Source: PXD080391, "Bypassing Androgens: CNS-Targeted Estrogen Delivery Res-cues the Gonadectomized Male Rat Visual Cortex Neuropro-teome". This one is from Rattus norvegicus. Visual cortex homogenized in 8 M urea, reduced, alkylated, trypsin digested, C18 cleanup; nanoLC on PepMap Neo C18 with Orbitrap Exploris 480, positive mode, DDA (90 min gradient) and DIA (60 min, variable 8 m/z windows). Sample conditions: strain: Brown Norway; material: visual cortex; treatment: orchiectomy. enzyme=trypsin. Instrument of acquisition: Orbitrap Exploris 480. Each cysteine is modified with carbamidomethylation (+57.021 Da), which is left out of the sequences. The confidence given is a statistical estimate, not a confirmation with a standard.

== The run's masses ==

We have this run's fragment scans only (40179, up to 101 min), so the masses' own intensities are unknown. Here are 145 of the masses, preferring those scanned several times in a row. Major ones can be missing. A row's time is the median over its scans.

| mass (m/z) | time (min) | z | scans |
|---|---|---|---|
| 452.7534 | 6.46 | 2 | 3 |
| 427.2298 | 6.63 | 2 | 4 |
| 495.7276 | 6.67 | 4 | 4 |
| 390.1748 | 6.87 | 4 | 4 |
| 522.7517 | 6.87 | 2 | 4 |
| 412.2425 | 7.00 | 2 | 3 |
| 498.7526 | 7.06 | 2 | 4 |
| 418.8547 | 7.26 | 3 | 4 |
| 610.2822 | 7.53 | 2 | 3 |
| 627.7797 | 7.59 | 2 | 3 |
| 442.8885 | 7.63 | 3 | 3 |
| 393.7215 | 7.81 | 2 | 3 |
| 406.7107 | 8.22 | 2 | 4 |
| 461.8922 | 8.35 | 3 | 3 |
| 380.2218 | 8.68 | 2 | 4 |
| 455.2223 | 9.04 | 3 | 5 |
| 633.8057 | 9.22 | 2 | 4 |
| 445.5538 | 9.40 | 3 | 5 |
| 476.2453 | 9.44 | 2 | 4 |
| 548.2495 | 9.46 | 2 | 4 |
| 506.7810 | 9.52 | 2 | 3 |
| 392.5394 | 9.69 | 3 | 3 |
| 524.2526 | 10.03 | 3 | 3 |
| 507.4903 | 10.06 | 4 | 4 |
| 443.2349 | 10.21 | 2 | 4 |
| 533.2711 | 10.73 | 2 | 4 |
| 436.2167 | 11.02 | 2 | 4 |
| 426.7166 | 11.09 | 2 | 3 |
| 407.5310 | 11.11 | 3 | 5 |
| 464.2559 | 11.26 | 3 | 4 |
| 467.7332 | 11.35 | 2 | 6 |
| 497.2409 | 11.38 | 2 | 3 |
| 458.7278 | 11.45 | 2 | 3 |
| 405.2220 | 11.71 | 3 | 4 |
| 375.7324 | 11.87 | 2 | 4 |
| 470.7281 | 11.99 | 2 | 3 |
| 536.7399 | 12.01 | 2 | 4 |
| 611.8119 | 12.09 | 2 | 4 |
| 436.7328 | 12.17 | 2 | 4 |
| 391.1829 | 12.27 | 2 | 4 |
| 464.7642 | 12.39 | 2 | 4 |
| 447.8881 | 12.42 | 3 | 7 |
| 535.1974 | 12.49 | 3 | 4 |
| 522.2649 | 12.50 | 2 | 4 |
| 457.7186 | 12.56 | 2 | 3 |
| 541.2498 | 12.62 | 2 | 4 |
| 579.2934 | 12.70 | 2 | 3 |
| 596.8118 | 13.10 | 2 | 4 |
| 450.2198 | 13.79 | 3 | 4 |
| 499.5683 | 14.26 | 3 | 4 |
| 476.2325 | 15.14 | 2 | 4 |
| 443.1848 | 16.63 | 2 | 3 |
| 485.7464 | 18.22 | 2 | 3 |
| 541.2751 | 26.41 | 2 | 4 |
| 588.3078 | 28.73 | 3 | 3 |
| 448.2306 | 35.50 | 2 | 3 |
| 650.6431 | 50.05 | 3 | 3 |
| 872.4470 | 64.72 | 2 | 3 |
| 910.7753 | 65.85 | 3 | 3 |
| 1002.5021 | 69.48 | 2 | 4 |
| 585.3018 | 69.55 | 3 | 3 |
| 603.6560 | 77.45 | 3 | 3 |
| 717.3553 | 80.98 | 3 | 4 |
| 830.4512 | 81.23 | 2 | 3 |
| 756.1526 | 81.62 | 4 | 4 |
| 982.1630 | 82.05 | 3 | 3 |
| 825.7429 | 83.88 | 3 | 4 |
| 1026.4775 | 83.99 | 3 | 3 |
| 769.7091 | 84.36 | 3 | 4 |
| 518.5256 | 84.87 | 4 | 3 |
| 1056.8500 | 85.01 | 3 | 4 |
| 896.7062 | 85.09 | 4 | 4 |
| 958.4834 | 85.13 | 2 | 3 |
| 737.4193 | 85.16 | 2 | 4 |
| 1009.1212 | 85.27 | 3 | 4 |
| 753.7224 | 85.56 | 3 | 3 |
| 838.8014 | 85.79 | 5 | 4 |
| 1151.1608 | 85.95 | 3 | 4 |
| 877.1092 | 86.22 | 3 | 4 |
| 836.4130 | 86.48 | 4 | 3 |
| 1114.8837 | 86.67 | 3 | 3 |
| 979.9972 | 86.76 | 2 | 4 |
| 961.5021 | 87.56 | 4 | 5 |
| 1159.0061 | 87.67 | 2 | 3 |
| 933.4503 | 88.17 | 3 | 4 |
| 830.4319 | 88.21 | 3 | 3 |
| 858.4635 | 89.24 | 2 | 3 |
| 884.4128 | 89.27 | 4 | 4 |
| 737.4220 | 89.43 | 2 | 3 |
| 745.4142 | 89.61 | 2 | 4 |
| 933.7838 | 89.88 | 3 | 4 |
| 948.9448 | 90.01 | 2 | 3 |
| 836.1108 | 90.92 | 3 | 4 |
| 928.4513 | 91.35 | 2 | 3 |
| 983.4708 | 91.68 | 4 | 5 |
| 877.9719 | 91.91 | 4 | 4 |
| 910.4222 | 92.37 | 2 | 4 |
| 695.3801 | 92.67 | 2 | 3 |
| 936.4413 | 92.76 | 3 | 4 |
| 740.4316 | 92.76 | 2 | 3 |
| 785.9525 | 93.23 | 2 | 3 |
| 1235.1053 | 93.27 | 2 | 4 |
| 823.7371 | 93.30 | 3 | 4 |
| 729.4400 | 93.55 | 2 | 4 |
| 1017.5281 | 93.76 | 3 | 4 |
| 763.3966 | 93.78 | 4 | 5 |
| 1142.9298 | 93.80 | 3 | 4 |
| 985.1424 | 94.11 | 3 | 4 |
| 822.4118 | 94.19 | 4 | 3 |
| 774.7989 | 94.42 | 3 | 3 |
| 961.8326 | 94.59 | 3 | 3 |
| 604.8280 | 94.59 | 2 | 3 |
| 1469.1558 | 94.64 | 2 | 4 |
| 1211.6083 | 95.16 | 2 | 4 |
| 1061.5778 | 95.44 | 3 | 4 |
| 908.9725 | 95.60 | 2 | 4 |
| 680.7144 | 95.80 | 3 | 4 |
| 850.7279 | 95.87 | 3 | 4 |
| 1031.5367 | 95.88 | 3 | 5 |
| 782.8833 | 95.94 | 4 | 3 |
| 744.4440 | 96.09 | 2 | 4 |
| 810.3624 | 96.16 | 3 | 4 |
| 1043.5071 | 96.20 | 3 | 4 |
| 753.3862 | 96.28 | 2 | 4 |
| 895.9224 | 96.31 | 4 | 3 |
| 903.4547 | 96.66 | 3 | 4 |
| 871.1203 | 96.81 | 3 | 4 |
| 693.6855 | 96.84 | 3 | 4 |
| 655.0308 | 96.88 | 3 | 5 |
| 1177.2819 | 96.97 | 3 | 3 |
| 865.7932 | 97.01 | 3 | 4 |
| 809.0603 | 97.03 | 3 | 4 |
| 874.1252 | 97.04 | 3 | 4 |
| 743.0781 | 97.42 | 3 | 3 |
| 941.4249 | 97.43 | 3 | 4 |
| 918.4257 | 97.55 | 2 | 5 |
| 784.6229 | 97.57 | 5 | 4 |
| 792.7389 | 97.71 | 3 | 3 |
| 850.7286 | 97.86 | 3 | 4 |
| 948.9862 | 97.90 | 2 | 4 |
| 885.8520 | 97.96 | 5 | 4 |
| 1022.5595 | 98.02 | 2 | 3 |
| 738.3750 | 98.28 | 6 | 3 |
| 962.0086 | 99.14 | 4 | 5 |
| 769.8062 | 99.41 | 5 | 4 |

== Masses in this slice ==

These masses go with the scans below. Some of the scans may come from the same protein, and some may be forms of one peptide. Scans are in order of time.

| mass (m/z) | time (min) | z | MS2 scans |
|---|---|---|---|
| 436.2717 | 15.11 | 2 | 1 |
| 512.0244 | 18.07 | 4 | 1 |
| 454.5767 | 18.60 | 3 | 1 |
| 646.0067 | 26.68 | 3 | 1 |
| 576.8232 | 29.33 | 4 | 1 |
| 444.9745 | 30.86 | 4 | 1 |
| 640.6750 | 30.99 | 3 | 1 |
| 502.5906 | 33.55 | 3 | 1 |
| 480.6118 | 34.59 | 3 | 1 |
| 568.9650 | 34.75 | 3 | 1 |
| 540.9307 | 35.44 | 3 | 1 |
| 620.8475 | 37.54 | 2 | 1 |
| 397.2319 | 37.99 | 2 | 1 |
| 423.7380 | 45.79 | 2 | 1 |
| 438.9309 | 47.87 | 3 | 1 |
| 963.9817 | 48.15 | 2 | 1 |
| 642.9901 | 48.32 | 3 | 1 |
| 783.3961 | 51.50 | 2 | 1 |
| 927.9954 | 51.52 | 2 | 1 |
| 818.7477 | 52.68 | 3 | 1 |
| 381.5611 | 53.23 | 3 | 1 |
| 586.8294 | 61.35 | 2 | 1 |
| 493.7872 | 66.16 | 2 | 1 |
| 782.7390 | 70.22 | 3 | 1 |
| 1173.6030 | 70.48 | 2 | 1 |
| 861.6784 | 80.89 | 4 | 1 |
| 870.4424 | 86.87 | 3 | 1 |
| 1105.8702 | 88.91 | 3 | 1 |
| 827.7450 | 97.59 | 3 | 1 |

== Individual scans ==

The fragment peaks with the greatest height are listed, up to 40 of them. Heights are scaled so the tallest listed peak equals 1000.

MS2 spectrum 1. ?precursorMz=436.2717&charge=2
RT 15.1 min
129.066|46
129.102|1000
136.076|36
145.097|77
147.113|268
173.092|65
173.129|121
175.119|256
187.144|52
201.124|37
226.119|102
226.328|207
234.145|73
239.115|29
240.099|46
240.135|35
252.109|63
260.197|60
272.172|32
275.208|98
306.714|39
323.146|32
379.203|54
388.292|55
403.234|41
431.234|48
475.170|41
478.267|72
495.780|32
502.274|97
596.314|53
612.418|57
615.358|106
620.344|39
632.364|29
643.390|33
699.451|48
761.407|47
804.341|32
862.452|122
ID: TASPLVRK, strong
Protein: NADH:ubiquinone oxidoreductase subunit V3 (Ndufv3, G3V644)
Assigned peaks: y1-H2O 129.102; y1 147.113; a2 145.097; b2 173.092; y5 612.418; y6 699.451; y5^2 306.714
Further peaks fit a co-eluting peptide: LSNKTEEDIKK (3+), giving b2 201.124; y2 275.208; y3 388.292; y5 632.364; y6 761.407; y7 862.452

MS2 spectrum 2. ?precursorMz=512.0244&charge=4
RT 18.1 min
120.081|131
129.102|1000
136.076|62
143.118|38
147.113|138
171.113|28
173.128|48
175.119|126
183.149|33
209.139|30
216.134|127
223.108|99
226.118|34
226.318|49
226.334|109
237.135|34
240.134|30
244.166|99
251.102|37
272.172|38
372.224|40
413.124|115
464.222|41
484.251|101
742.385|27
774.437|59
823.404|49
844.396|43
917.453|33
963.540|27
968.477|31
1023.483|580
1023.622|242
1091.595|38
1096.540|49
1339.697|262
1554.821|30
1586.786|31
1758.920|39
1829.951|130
ID: SKAGFSKPEASRPSKN(+0.98)GAPK, moderate
Protein: NADH:ubiquinone oxidoreductase subunit V3 (Ndufv3, G3V644), if the peptide is right
Assigned peaks: y1-H2O 129.102; y13 1339.697; y1 147.113; imm. F 120.081; y18 1829.951; b2 216.134; y2 244.166; y4 372.224; y17 1758.920; internal GAP 226.118; y15 1554.821

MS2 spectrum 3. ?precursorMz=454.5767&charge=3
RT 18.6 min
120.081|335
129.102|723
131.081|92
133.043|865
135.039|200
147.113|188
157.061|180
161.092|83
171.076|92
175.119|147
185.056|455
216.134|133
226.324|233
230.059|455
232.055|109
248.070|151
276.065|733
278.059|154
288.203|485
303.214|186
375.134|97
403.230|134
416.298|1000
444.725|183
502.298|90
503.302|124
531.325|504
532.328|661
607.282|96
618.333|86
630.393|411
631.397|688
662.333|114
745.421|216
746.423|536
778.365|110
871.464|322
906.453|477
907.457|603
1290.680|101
ID: AGFSKPEASRPSK, strong
Protein: NADH:ubiquinone oxidoreductase subunit V3 (Ndufv3, G3V644)
Assigned peaks: y1-H2O 129.102; imm. F 120.081; y8 871.464; y1 147.113; y2-H2O 216.134; y12 1290.680
Further peaks fit a co-eluting peptide: CDVDIRK (2+), giving b2 276.065; y2 303.214; b3 375.134; y3 416.298; y4 531.325; y5 630.393; y6 745.421

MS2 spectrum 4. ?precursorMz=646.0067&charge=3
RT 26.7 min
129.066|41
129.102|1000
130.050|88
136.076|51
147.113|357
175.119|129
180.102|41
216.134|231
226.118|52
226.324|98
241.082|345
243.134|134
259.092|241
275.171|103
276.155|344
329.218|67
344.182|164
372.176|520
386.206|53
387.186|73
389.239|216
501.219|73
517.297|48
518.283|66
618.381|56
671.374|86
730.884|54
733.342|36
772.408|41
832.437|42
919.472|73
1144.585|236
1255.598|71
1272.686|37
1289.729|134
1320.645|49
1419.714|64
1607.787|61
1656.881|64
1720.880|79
ID: SKLM(+15.99)TSKPQSSEVLEQK, very strong
Protein: NADH:ubiquinone oxidoreductase subunit V3 (Ndufv3, G3V644)
Assigned peaks: y1-H2O 129.102; y1 147.113; y10 1144.585; b2 216.134; y2 275.171; y15 1720.880; y3-NH3 387.186; y8 919.472; b3 329.218; b13 1419.714; y15-CH4SO 1656.881; y14 1607.787; y13^2 730.884; y3-H2O 386.206; b12 1320.645; y4 517.297; y7 832.437; y11 1272.686

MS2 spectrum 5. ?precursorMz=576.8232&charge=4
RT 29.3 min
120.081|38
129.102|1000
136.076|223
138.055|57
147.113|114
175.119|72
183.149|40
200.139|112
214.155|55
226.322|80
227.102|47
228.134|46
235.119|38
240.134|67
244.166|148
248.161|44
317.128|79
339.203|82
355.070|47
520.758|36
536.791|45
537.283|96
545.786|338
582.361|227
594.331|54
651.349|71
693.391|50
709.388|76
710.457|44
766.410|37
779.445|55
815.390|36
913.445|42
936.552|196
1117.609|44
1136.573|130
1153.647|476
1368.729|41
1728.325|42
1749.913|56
ID: AKVQKPHTDVTYPEKPLQPK, strong
Protein: NADH:ubiquinone oxidoreductase subunit V3 (Ndufv3, G3V644)
Assigned peaks: y1-H2O 129.102; y5 582.361; imm. Y 136.076; y8 936.552; y2 244.166; y1 147.113; b2 200.139; internal PLQ 339.203; y15 1749.913; b11-H2O^2 594.331; internal PEKPLQ 693.391; y6 710.457; b12 1368.729

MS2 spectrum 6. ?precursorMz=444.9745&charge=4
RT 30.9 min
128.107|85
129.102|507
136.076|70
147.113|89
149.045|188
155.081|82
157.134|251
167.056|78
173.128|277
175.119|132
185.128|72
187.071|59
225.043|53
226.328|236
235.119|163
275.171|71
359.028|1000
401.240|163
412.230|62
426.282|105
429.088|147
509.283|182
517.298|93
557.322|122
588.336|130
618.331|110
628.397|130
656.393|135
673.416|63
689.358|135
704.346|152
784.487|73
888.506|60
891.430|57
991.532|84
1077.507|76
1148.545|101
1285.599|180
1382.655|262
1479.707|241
ID: VTPPPHAWASDSEARR, very strong
Protein: NADH:ubiquinone oxidoreductase subunit V3 (Ndufv3, G3V644)
Assigned peaks: a2 173.128; y12 1382.655; y13 1479.707; y11 1285.599; y1 175.119; y5 618.331; y10 1148.545; y9 1077.507; y8 891.430
Further peaks fit a co-eluting peptide: RGLVMVKPGSIQPHQK (4+), giving y1 147.113; y2 275.171; y3 412.230; b4 426.282; y4 509.283; b5 557.322; b6 656.393; b7 784.487; y9 991.532

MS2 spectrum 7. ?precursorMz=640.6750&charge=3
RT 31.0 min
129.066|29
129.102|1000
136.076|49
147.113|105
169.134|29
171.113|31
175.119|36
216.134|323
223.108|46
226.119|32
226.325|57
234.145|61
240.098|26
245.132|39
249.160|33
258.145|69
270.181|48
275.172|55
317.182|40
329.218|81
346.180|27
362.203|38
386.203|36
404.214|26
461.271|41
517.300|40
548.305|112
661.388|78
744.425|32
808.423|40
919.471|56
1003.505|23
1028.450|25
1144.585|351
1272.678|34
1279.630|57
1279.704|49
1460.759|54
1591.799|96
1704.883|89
Against scan 4, this peptide measures about 16.00 Da lighter. The peaks in common include scan 4's b2, b3, y1, y2, y4, y8, y10 and y11. Moved by the same mass: scan 4's y14 to 1591.799, y15 to 1704.883.
ID: SKLMTSKPQSSEVLEQK, very strong
Protein: NADH:ubiquinone oxidoreductase subunit V3 (Ndufv3, G3V644)
Assigned peaks: y1-H2O 129.102; y10 1144.585; b2 216.134; y1 147.113; y14 1591.799; y15 1704.883; b3 329.218; y2-NH3 258.145; y8 919.471; y2 275.172; y13 1460.759; y4 517.300; internal TSK 317.182; internal LM 245.132; y3-H2O 386.203; y11 1272.678; internal PQ 226.119; internal LMT 346.180; y3 404.214

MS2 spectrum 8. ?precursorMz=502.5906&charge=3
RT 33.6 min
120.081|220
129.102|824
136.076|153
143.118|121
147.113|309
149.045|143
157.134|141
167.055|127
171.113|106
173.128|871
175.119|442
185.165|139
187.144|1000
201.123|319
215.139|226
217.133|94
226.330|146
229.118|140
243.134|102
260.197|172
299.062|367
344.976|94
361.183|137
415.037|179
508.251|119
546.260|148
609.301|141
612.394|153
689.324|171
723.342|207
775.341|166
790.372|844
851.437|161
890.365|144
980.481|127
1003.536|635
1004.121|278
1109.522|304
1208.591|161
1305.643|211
ID: TVPVEEKNTFGER, very strong
Protein: NADH:ubiquinone oxidoreductase subunit V3 (Ndufv3, G3V644)
Assigned peaks: a2 173.128; y1 175.119; b2 201.123; y9 1109.522; imm. F 120.081; y11 1305.643; y6 723.342; y7 851.437; y10 1208.591; y9-H2O^2 546.260; y5 609.301; y3 361.183; y8 980.481; y4 508.251

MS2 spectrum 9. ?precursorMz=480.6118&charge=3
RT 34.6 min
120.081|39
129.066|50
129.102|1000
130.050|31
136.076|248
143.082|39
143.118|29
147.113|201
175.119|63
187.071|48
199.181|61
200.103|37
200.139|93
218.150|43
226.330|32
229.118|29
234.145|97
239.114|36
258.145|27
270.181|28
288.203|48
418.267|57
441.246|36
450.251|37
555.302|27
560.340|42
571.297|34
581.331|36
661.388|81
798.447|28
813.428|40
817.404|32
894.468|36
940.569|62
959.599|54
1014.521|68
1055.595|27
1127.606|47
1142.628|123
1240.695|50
ID: AKLLDTHTAAALSK, very strong
Protein: NADH:ubiquinone oxidoreductase subunit V3 (Ndufv3, G3V644)
Assigned peaks: y1-H2O 129.102; y1 147.113; y2 234.145; b2 200.139; y7 661.388; y10 1014.521; y4 418.267; y12 1240.695; y11 1127.606; y6 560.340; y9^2 450.251; y9-H2O^2 441.246; y8 798.447; y11-H2O^2 555.302

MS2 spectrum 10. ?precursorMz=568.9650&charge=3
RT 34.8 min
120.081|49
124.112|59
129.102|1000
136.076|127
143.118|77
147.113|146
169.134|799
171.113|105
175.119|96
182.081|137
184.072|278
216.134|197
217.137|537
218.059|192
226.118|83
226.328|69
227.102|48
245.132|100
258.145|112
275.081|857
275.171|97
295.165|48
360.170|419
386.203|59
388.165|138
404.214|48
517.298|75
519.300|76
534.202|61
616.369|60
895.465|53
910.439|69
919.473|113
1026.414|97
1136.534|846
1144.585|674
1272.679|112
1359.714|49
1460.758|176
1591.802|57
Compared with scan 7, this peptide measures about 215.13 Da lighter. Recurring here: scan 7's y2, y3, y4, y8, y10, y11, y13 and y14.
ID: LMTSKPQSSEVLEQK, very strong
Protein: NADH:ubiquinone oxidoreductase subunit V3 (Ndufv3, G3V644)
Assigned peaks: y1-H2O 129.102; y10 1144.585; a2 217.137; y13 1460.758; y1 147.113; y8 919.473; y11 1272.679; y2-NH3 258.145; b2 245.132; y2 275.171; y4 517.298; y5 616.369; y3-H2O 386.203; y14 1591.802; y12 1359.714; y3 404.214

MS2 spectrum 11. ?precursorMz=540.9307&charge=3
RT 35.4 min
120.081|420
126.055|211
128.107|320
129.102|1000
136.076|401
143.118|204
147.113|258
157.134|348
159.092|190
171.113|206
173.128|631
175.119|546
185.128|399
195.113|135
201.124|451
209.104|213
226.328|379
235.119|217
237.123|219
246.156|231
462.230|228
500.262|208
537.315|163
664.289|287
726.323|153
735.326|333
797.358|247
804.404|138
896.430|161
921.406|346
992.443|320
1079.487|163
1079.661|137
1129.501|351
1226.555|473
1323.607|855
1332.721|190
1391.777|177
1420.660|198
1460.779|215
Against scan 6, this peptide measures about 156.10 Da lighter. Shared peaks include that scan's y1. Moved by the same mass: scan 6's y5 to 462.230 (y4 here), y8 to 735.326 (y7 here), y9 to 921.406 (y8 here), y10 to 992.443 (y9 here), y11 to 1129.501 (y10 here).
ID: VTPPPHAWASDSEAR, very strong
Protein: NADH:ubiquinone oxidoreductase subunit V3 (Ndufv3, G3V644)
Assigned peaks: y12 1323.607; a2 173.128; y1 175.119; y11 1226.555; b2 201.124; y10 1129.501; y8 921.406; y7 735.326; y9 992.443; y6 664.289; y2 246.156; y4 462.230; internal PH 235.119; internal HA 209.104; internal PPPHA 500.262; y13 1420.660; imm. W 159.092; internal PP 195.113

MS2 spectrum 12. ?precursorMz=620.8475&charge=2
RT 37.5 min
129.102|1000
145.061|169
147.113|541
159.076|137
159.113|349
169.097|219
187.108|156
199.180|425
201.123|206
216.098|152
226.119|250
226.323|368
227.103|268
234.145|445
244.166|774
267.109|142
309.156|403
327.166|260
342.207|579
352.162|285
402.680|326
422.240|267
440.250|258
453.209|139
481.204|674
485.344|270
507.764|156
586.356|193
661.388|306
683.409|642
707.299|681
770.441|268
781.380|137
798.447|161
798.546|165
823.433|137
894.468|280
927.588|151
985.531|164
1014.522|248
Against scan 9, this peptide measures about 199.13 Da lighter. The peaks in common include scan 9's y1, y2, y7, y8 and y10.
ID: LLDTHTAAALSK, very strong
Protein: NADH:ubiquinone oxidoreductase subunit V3 (Ndufv3, G3V644)
Assigned peaks: y1-H2O 129.102; y1 147.113; y2 234.145; a2 199.180; y7 661.388; b9 894.468; y10 1014.522; y8 798.447; y10^2 507.764; b8 823.433

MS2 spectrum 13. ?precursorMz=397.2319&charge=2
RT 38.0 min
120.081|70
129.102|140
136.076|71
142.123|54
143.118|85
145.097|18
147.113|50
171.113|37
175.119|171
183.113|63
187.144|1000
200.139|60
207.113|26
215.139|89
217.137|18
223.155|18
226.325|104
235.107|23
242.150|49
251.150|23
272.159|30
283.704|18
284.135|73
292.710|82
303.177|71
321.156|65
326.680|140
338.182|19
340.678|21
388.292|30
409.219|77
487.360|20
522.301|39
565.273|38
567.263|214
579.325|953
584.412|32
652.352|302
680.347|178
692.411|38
ID: TIGIAYR, very strong
Protein: Plasma membrane calcium-transporting ATPase 4 (Atp2b4, Q64542)
Assigned peaks: a2 187.144; y5 579.325; y1 175.119; b2 215.139; internal IG-CO 143.118; y3 409.219; imm. Y 136.076; y2-NH3 321.156; internal GIA 242.150; y4 522.301; y6 692.411; internal IG 171.113; b3 272.159; internal AY-CO 207.113; internal AY 235.107; y2 338.182

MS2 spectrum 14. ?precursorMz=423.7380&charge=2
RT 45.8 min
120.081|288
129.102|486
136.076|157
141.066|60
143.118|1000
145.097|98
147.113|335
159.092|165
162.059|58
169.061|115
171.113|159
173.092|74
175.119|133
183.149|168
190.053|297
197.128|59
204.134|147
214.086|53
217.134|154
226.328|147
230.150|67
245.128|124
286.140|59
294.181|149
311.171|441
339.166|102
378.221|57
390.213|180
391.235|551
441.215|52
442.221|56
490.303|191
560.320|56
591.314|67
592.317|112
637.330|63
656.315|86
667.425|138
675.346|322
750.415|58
ID: EGGIVPFK, very strong
Protein: Plasma membrane calcium-transporting ATPase 4 (Atp2b4, Q64542)
Assigned peaks: y3 391.235; y1-H2O 129.102; y1 147.113; imm. F 120.081; y4 490.303; y2 294.181; b2-H2O 169.061; b4-H2O 339.166

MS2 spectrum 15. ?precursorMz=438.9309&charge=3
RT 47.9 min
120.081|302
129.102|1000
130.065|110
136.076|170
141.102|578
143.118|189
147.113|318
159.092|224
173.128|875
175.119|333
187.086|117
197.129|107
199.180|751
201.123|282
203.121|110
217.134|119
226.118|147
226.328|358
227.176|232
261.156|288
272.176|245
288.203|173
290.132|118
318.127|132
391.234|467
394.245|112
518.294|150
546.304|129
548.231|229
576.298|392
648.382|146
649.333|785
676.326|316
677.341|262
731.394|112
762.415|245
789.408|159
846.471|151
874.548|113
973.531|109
ID: ILNKEGGIVPFK, strong
Protein: Plasma membrane calcium-transporting ATPase 4 (Atp2b4, Q64542)
Assigned peaks: y1-H2O 129.102; a2 199.180; y3 391.234; y1 147.113; imm. F 120.081; b2 227.176; y8 846.471

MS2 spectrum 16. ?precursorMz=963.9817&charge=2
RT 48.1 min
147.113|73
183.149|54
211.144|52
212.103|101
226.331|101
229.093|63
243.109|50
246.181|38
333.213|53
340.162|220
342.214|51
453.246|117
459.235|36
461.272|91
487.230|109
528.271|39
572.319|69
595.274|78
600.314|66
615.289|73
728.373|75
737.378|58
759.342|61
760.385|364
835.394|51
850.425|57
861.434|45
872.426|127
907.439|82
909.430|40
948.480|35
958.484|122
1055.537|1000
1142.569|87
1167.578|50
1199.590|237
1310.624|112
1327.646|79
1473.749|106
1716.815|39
ID: IPNQFQGSPPTPSDQSVK, very strong
Protein: Heme-binding protein 1 (Hebp1, A0A9K3Y6Z3)
Assigned peaks: y10 1055.537; y7 760.385; y12 1199.590; internal PNQ 340.162; b8 872.426; y9 958.484; b4 453.246; y13-NH3 1310.624; internal PNQF 487.230; internal PN 212.103; y4 461.272; y11 1142.569; y17^2 907.439; y13 1327.646; internal PPTPSD 595.274; b6 728.373; y1 147.113; internal PNQFQ 615.289; a5 572.319; b5 600.314; a2 183.149; y3 333.213; b2 211.144; internal NQ 243.109; b11 1167.578; y8 861.434; y10^2 528.271; y16 1716.815; y2 246.181

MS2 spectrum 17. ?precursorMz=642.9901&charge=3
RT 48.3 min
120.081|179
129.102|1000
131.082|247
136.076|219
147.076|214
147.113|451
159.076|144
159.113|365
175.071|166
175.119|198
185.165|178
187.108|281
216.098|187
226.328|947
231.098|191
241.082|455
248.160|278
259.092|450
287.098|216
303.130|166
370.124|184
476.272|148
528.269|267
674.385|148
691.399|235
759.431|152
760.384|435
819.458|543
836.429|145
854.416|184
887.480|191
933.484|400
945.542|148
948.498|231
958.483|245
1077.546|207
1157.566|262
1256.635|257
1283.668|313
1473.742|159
Same neutral mass as scan 16, in a different charge state and at about the same time. Shared peaks include scan 16's y1, y7, y9 and y10^2.
ID: IPNQFQGSPPTPSDQSVK, weak
Protein: Heme-binding protein 1 (Hebp1, A0A9K3Y6Z3), if the peptide is right
Assigned peaks: y1-H2O 129.102; y1 147.113; y7 760.384; y10^2 528.269; y9 958.483; b8-H2O 854.416; imm. F 120.081

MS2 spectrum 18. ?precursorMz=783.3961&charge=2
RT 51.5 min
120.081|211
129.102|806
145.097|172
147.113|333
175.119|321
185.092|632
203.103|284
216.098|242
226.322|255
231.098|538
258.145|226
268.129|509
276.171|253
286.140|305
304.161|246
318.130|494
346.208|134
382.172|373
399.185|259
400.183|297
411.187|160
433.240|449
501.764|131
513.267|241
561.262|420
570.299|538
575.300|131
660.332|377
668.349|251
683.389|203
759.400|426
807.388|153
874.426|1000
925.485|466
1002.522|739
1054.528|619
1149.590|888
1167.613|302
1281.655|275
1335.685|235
ID: TESVFKDVVGAEER, very strong
Protein: NADH:ubiquinone oxidoreductase subunit V3 (Ndufv3, G3V644)
Assigned peaks: y8 874.426; y10 1149.590; y9 1002.522; b2 231.098; b3 318.130; y7 759.400; y5 561.262; y6 660.332; y1 175.119; a2 203.103; b4-H2O 399.185; internal FK 276.171; y12^2 668.349; y2 304.161; y12 1335.685; imm. F 120.081; b7 807.388; y9^2 501.764; y10^2 575.300

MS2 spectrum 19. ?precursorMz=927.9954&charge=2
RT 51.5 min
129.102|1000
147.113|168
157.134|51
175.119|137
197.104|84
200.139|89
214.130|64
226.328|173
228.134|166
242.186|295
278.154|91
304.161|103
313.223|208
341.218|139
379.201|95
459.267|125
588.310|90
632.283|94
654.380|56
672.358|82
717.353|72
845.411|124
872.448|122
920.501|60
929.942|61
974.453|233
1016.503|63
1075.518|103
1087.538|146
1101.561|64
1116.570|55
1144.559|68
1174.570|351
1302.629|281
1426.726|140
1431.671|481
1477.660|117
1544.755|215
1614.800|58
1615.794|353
ID: LKTSPVEGLSGNPADLEK, weak
Protein: Plasma membrane calcium-transporting ATPase 4 (Atp2b4, Q64542), if the peptide is right
Assigned peaks: y1-H2O 129.102; b2 242.186; y1 147.113; y6 672.358

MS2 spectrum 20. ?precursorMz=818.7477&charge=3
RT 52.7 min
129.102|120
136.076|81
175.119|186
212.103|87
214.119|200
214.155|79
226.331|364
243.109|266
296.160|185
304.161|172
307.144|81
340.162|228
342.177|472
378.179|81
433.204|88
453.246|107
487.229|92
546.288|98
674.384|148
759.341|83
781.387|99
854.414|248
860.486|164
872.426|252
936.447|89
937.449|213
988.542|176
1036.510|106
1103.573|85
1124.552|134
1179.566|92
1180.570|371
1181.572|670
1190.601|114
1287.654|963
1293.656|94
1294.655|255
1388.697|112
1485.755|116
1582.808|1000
Relative to scan 16, the neutral mass is about 527.27 Da heavier. The peaks in common include that scan's b4 and b8. Moved by the same mass: scan 16's y1 to 674.384 (y5 here), y3 to 860.486 (y7 here), y4 to 988.542 (y8 here), y7 to 1287.654 (y11 here), y8 to 1388.697 (y12 here).
ID: IPNQFQGSPPTPSDQSVKIEER, very strong
Protein: Heme-binding protein 1 (Hebp1, A0A9K3Y6Z3)
Assigned peaks: y14 1582.808; y11 1287.654; internal NQ 243.109; b8 872.426; b8-H2O 854.414; internal PNQ 340.162; y1 175.119; internal PPT 296.160; y8 988.542; y2 304.161; y7 860.486; y5 674.384; y13 1485.755; y10 1190.601; y12 1388.697; b4 453.246; y4 546.288; internal PNQF 487.229; y3 433.204; internal PN 212.103; y9 1103.573
Further peaks fit a co-eluting peptide: VNQIGSVTESLQACK (2+), giving b2 214.119; y2 307.144; b3 342.177; y3 378.179; y8 936.447; y11 1179.566

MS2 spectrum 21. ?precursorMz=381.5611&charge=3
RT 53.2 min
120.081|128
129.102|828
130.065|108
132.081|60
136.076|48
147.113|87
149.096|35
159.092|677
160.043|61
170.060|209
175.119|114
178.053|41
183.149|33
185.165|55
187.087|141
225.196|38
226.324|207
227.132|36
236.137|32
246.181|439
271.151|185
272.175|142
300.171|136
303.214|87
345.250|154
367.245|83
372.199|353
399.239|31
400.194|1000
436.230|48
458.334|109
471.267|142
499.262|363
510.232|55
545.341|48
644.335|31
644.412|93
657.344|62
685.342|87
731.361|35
ID: RNEVWLVKV, very strong
Protein: Heme-binding protein 1 (Hebp1, A0A9K3Y6Z3)
Assigned peaks: b3 400.194; imm. W 159.092; y2 246.181; b4 499.262; a3 372.199; b2 271.151; y3 345.250; a4 471.267; internal WL-CO 272.175; internal WL 300.171; y4 458.334; y5 644.412; b5 685.342; a5 657.344; internal VWL 399.239

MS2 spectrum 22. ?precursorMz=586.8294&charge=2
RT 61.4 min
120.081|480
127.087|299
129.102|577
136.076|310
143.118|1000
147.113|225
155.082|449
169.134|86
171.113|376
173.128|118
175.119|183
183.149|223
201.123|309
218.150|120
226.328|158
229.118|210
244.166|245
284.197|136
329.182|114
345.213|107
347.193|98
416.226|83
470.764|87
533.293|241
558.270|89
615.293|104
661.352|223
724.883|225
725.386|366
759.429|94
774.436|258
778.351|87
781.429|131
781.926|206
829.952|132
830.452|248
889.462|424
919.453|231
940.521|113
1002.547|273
ID: GILDIQSVEAK, very strong
Protein: Small VCP/p97-interacting protein (Svip, P0C0A9)
Assigned peaks: a2 143.118; y1-H2O 129.102; y8 889.462; b2 171.113; y2-NH3 201.123; y9 1002.547; y7 774.436; y5 533.293; y1 147.113; y6 661.352; internal LD 229.118; b3 284.197; y2 218.150; y3-H2O 329.182; y3 347.193

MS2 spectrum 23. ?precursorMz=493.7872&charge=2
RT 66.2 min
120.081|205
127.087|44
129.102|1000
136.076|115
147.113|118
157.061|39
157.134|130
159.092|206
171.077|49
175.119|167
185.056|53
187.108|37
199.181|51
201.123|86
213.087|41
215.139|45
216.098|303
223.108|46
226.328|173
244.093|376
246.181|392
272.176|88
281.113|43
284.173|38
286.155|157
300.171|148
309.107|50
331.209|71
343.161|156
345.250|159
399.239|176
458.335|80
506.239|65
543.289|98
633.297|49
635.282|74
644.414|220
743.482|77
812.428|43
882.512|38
Relative to scan 21, the neutral mass is about 156.10 Da lighter. The peaks in common include scan 21's y2, y3, y4 and y5. Shifted by that mass: scan 21's b3 to 244.093 (b2 here), b4 to 343.161 (b3 here).
ID: NEVWLVKV, very strong
Protein: Heme-binding protein 1 (Hebp1, A0A9K3Y6Z3)
Assigned peaks: y2 246.181; b2 244.093; a2 216.098; y5 644.414; imm. W 159.092; internal VWL 399.239; y3 345.250; b3 343.161; y4 458.335; y6 743.482

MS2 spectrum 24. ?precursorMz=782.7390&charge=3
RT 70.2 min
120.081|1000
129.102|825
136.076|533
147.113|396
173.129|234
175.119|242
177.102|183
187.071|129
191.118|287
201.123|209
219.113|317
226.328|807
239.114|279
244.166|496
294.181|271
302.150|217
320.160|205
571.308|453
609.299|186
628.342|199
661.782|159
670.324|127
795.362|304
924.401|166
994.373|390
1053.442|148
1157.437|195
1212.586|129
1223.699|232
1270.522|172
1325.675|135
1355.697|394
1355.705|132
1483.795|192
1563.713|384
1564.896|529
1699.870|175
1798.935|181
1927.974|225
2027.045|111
ID: FATVEVTDKPVDEALREAMPK, strong
Protein: Heme-binding protein 1 (Hebp1, A0A9K3Y6Z3)
Assigned peaks: imm. F 120.081; y1-H2O 129.102; y2 244.166; y1 147.113; y12 1355.697; b2 219.113; a2 191.118; y17 1927.974; b3-H2O 302.150; b3 320.160; y13 1483.795; y16 1798.935; y15 1699.870; y18 2027.045

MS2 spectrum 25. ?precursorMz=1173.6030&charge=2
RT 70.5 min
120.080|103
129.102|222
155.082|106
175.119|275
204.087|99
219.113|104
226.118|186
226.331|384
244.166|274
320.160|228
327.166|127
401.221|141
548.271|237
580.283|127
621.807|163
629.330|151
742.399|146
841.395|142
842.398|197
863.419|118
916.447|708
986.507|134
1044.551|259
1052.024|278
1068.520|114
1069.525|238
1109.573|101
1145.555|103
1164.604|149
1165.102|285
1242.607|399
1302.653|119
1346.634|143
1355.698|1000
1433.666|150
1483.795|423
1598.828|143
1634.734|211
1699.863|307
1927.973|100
The same neutral mass as scan 24, in a different charge state and at about the same time. The peaks in common include that scan's b2, b3, y2, y12, y13, y15 and y17.
ID: FATVEVTDKPVDEALREAMPK, very strong
Protein: Heme-binding protein 1 (Hebp1, A0A9K3Y6Z3)
Assigned peaks: y12 1355.698; y13 1483.795; y15 1699.863; p-H2O^2 isotope 1165.102; b19^2 1052.024; y2 244.166; y9 1044.551; b5 548.271; b3 320.160; y1-H2O 129.102; b6-H2O 629.330; p-H2O^2 1164.604; y13^2 742.399; y14 1598.828; b4-H2O 401.221; b18^2 986.507; b12 1302.653; b8 863.419; b2 219.113; imm. F 120.080; y17 1927.973

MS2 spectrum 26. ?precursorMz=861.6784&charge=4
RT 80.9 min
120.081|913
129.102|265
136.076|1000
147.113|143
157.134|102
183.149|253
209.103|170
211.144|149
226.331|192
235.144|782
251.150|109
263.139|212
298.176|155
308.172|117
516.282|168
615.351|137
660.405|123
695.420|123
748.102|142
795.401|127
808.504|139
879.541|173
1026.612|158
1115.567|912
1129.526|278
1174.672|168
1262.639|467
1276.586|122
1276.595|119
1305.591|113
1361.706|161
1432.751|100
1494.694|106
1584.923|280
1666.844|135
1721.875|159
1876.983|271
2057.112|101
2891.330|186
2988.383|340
ID: YVGGTNDKGVGMGMTVPISFAVFPNEDGSLQKK, strong
Protein: Heme-binding protein 1 (Hebp1, A0A9K3Y6Z3)
Assigned peaks: imm. Y 136.076; imm. F 120.081; y10 1115.567; a2 235.144; y11 1262.639; y17 1876.983; y1-H2O 129.102; internal PI-CO 183.149; b2 263.139; internal PISFA 516.282; y12 1361.706; internal TVP 298.176; internal PI 211.144; y1 147.113; internal PISFAV 615.351; y15 1666.844; y6 660.405; y13 1432.751
Further peaks fit a co-eluting peptide: LHLQSTDYGNFLANEASPLTVSVIDDKLKEK (4+), giving b2 251.150; b7 795.401; b10 1129.526; y10 1174.672; b11 1276.595; y14 1584.923; y19 2057.112

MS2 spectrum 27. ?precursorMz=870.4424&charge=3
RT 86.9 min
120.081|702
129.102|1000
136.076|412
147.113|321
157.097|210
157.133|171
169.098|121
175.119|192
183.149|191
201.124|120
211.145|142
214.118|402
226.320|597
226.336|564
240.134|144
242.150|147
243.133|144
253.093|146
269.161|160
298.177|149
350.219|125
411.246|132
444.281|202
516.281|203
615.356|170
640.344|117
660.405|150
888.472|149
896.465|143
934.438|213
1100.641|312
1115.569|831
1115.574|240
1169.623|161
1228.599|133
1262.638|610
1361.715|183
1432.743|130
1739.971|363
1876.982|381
Compared with scan 26, the neutral mass is about 834.38 Da lighter. Recurring here: scan 26's y1, y6, y10, y11, y12, y13 and y17.
ID: GVGMGMTVPISFAVFPNEDGSLQKK, strong
Protein: Heme-binding protein 1 (Hebp1, A0A9K3Y6Z3)
Assigned peaks: a2 129.102; y10 1115.569; imm. F 120.081; y11 1262.638; b3 214.118; y17 1876.982; y1 147.113; b2 157.097; internal PISFA 516.281; internal PI-CO 183.149; y12 1361.715; y6 660.405; internal TVP 298.177; internal LQ 242.150; internal PI 211.145; y13 1432.743; internal TV 201.124

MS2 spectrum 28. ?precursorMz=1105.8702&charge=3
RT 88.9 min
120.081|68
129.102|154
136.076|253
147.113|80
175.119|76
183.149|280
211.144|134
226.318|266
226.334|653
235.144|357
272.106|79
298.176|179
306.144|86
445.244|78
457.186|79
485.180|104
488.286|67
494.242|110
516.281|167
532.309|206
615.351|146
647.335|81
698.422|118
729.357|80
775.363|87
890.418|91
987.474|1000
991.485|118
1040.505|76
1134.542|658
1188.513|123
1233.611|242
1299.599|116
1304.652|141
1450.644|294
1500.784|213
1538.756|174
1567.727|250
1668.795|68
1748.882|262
Against scan 26, the neutral mass is about 128.10 Da lighter. Recurring here: scan 26's y1. Shifted by that mass: scan 26's y6 to 532.309 (y5 here), y10 to 987.474 (y9 here), y11 to 1134.542 (y10 here), y12 to 1233.611 (y11 here), y13 to 1304.652 (y12 here).
ID: YVGGTNDKGVGMGMTVPISFAVFPNEDGSLQK, strong
Protein: Heme-binding protein 1 (Hebp1, A0A9K3Y6Z3)
Assigned peaks: y9 987.474; y10 1134.542; a2 235.144; b15-H2O 1450.644; internal PI-CO 183.149; y16 1748.882; imm. Y 136.076; b16 1567.727; y11 1233.611; y5 532.309; internal TVP 298.176; y14 1538.756; internal PISFA 516.281; y1-H2O 129.102; internal PISFAV 615.351; y12 1304.652; internal PI 211.144; b10 991.485; y9^2 494.242; y8 890.418; b16-H2O^2 775.363; internal SFA 306.144; y6 647.335; y1 147.113; internal PISF 445.244; imm. F 120.081

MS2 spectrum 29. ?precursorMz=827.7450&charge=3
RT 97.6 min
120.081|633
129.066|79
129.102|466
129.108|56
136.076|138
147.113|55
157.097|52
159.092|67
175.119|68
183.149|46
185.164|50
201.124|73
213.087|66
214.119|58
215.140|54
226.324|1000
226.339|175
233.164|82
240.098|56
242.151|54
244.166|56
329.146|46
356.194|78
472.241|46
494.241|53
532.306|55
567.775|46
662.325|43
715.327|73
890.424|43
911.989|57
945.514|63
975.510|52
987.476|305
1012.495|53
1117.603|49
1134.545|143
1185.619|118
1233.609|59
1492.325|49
Against scan 27, the neutral mass is about 128.09 Da lighter. The peaks in common include that scan's b2, b3 and y1. Moved by the same mass: that scan's y6 to 532.306 (y5 here), y10 to 987.476 (y9 here), y11 to 1134.545 (y10 here), y12 to 1233.609 (y11 here).
ID: GVGMGMTVPISFAVFPNEDGSLQK, strong
Protein: Heme-binding protein 1 (Hebp1, A0A9K3Y6Z3)
Assigned peaks: imm. F 120.081; a2 129.102; y9 987.476; y10 1134.545; internal TV 201.124; b8-H2O 715.327; y11 1233.609; b3 214.119; y1 147.113; y5 532.306; internal LQ 242.151; y9^2 494.241; b11-H2O 1012.495; b2 157.097; y10^2 567.775; y8 890.424

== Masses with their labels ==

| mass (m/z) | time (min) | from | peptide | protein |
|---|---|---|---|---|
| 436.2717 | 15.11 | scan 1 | TASPLVRK | Ndufv3 |
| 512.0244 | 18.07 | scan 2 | SKAGFSKPEASRPSKN(+0.98)GAPK (uncertain) | Ndufv3, if the peptide is right |
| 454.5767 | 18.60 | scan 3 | AGFSKPEASRPSK | Ndufv3 |
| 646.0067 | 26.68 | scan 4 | SKLM(+15.99)TSKPQSSEVLEQK | Ndufv3 |
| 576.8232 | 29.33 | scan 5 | AKVQKPHTDVTYPEKPLQPK | Ndufv3 |
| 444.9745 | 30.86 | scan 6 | VTPPPHAWASDSEARR | Ndufv3 |
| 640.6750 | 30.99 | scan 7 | SKLMTSKPQSSEVLEQK | Ndufv3 |
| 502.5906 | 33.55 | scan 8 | TVPVEEKNTFGER | Ndufv3 |
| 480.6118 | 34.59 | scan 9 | AKLLDTHTAAALSK | Ndufv3 |
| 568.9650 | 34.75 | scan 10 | LMTSKPQSSEVLEQK | Ndufv3 |
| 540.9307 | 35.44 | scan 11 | VTPPPHAWASDSEAR | Ndufv3 |
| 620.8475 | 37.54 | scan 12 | LLDTHTAAALSK | Ndufv3 |
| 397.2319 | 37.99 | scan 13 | TIGIAYR | Atp2b4 |
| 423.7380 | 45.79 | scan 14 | EGGIVPFK | Atp2b4 |
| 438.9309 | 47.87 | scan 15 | ILNKEGGIVPFK | Atp2b4 |
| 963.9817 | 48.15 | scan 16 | IPNQFQGSPPTPSDQSVK | Hebp1 |
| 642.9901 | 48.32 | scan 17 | IPNQFQGSPPTPSDQSVK (uncertain) | Hebp1, if the peptide is right |
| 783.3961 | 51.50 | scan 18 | TESVFKDVVGAEER | Ndufv3 |
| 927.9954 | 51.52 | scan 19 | LKTSPVEGLSGNPADLEK (uncertain) | Atp2b4, if the peptide is right |
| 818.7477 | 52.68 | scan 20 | IPNQFQGSPPTPSDQSVKIEER | Hebp1 |
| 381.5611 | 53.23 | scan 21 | RNEVWLVKV | Hebp1 |
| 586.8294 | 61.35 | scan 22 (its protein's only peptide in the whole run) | GILDIQSVEAK | Svip (rests on one peptide) |
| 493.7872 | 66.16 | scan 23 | NEVWLVKV | Hebp1 |
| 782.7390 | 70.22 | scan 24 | FATVEVTDKPVDEALREAMPK | Hebp1 |
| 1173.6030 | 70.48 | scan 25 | FATVEVTDKPVDEALREAMPK | Hebp1 |
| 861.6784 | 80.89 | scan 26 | YVGGTNDKGVGMGMTVPISFAVFPNEDGSLQKK | Hebp1 |
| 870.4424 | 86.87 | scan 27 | GVGMGMTVPISFAVFPNEDGSLQKK | Hebp1 |
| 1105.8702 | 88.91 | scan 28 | YVGGTNDKGVGMGMTVPISFAVFPNEDGSLQK | Hebp1 |
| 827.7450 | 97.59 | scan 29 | GVGMGMTVPISFAVFPNEDGSLQK | Hebp1 |

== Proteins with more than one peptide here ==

- Scans 1, 3, 4, 5, 6, 7, 8, 9, 10, 11, 12 and 18: 11 peptides of NADH:ubiquinone oxidoreductase subunit V3 (Ndufv3, G3V644). These scans cover residues 52-79, 117-132, 173-185, 199-218, 235-251, 326-333 and 363-375 of its 458 residues. Scan 2 may belong here too.
- Scans 13, 14 and 15: 3 peptides of Plasma membrane calcium-transporting ATPase 4 (Atp2b4, Q64542). These scans cover residues 604-615 and 637-643 of its 1203 residues. Scan 19 may belong here too.
- Scans 16, 20, 21, 23, 24, 25, 26, 27, 28 and 29: 9 peptides of Heme-binding protein 1 (Hebp1, A0A9K3Y6Z3). These scans cover residues 41-61, 65-97, 104-125 and 182-190 of its 190 residues. Scan 17 may belong here too.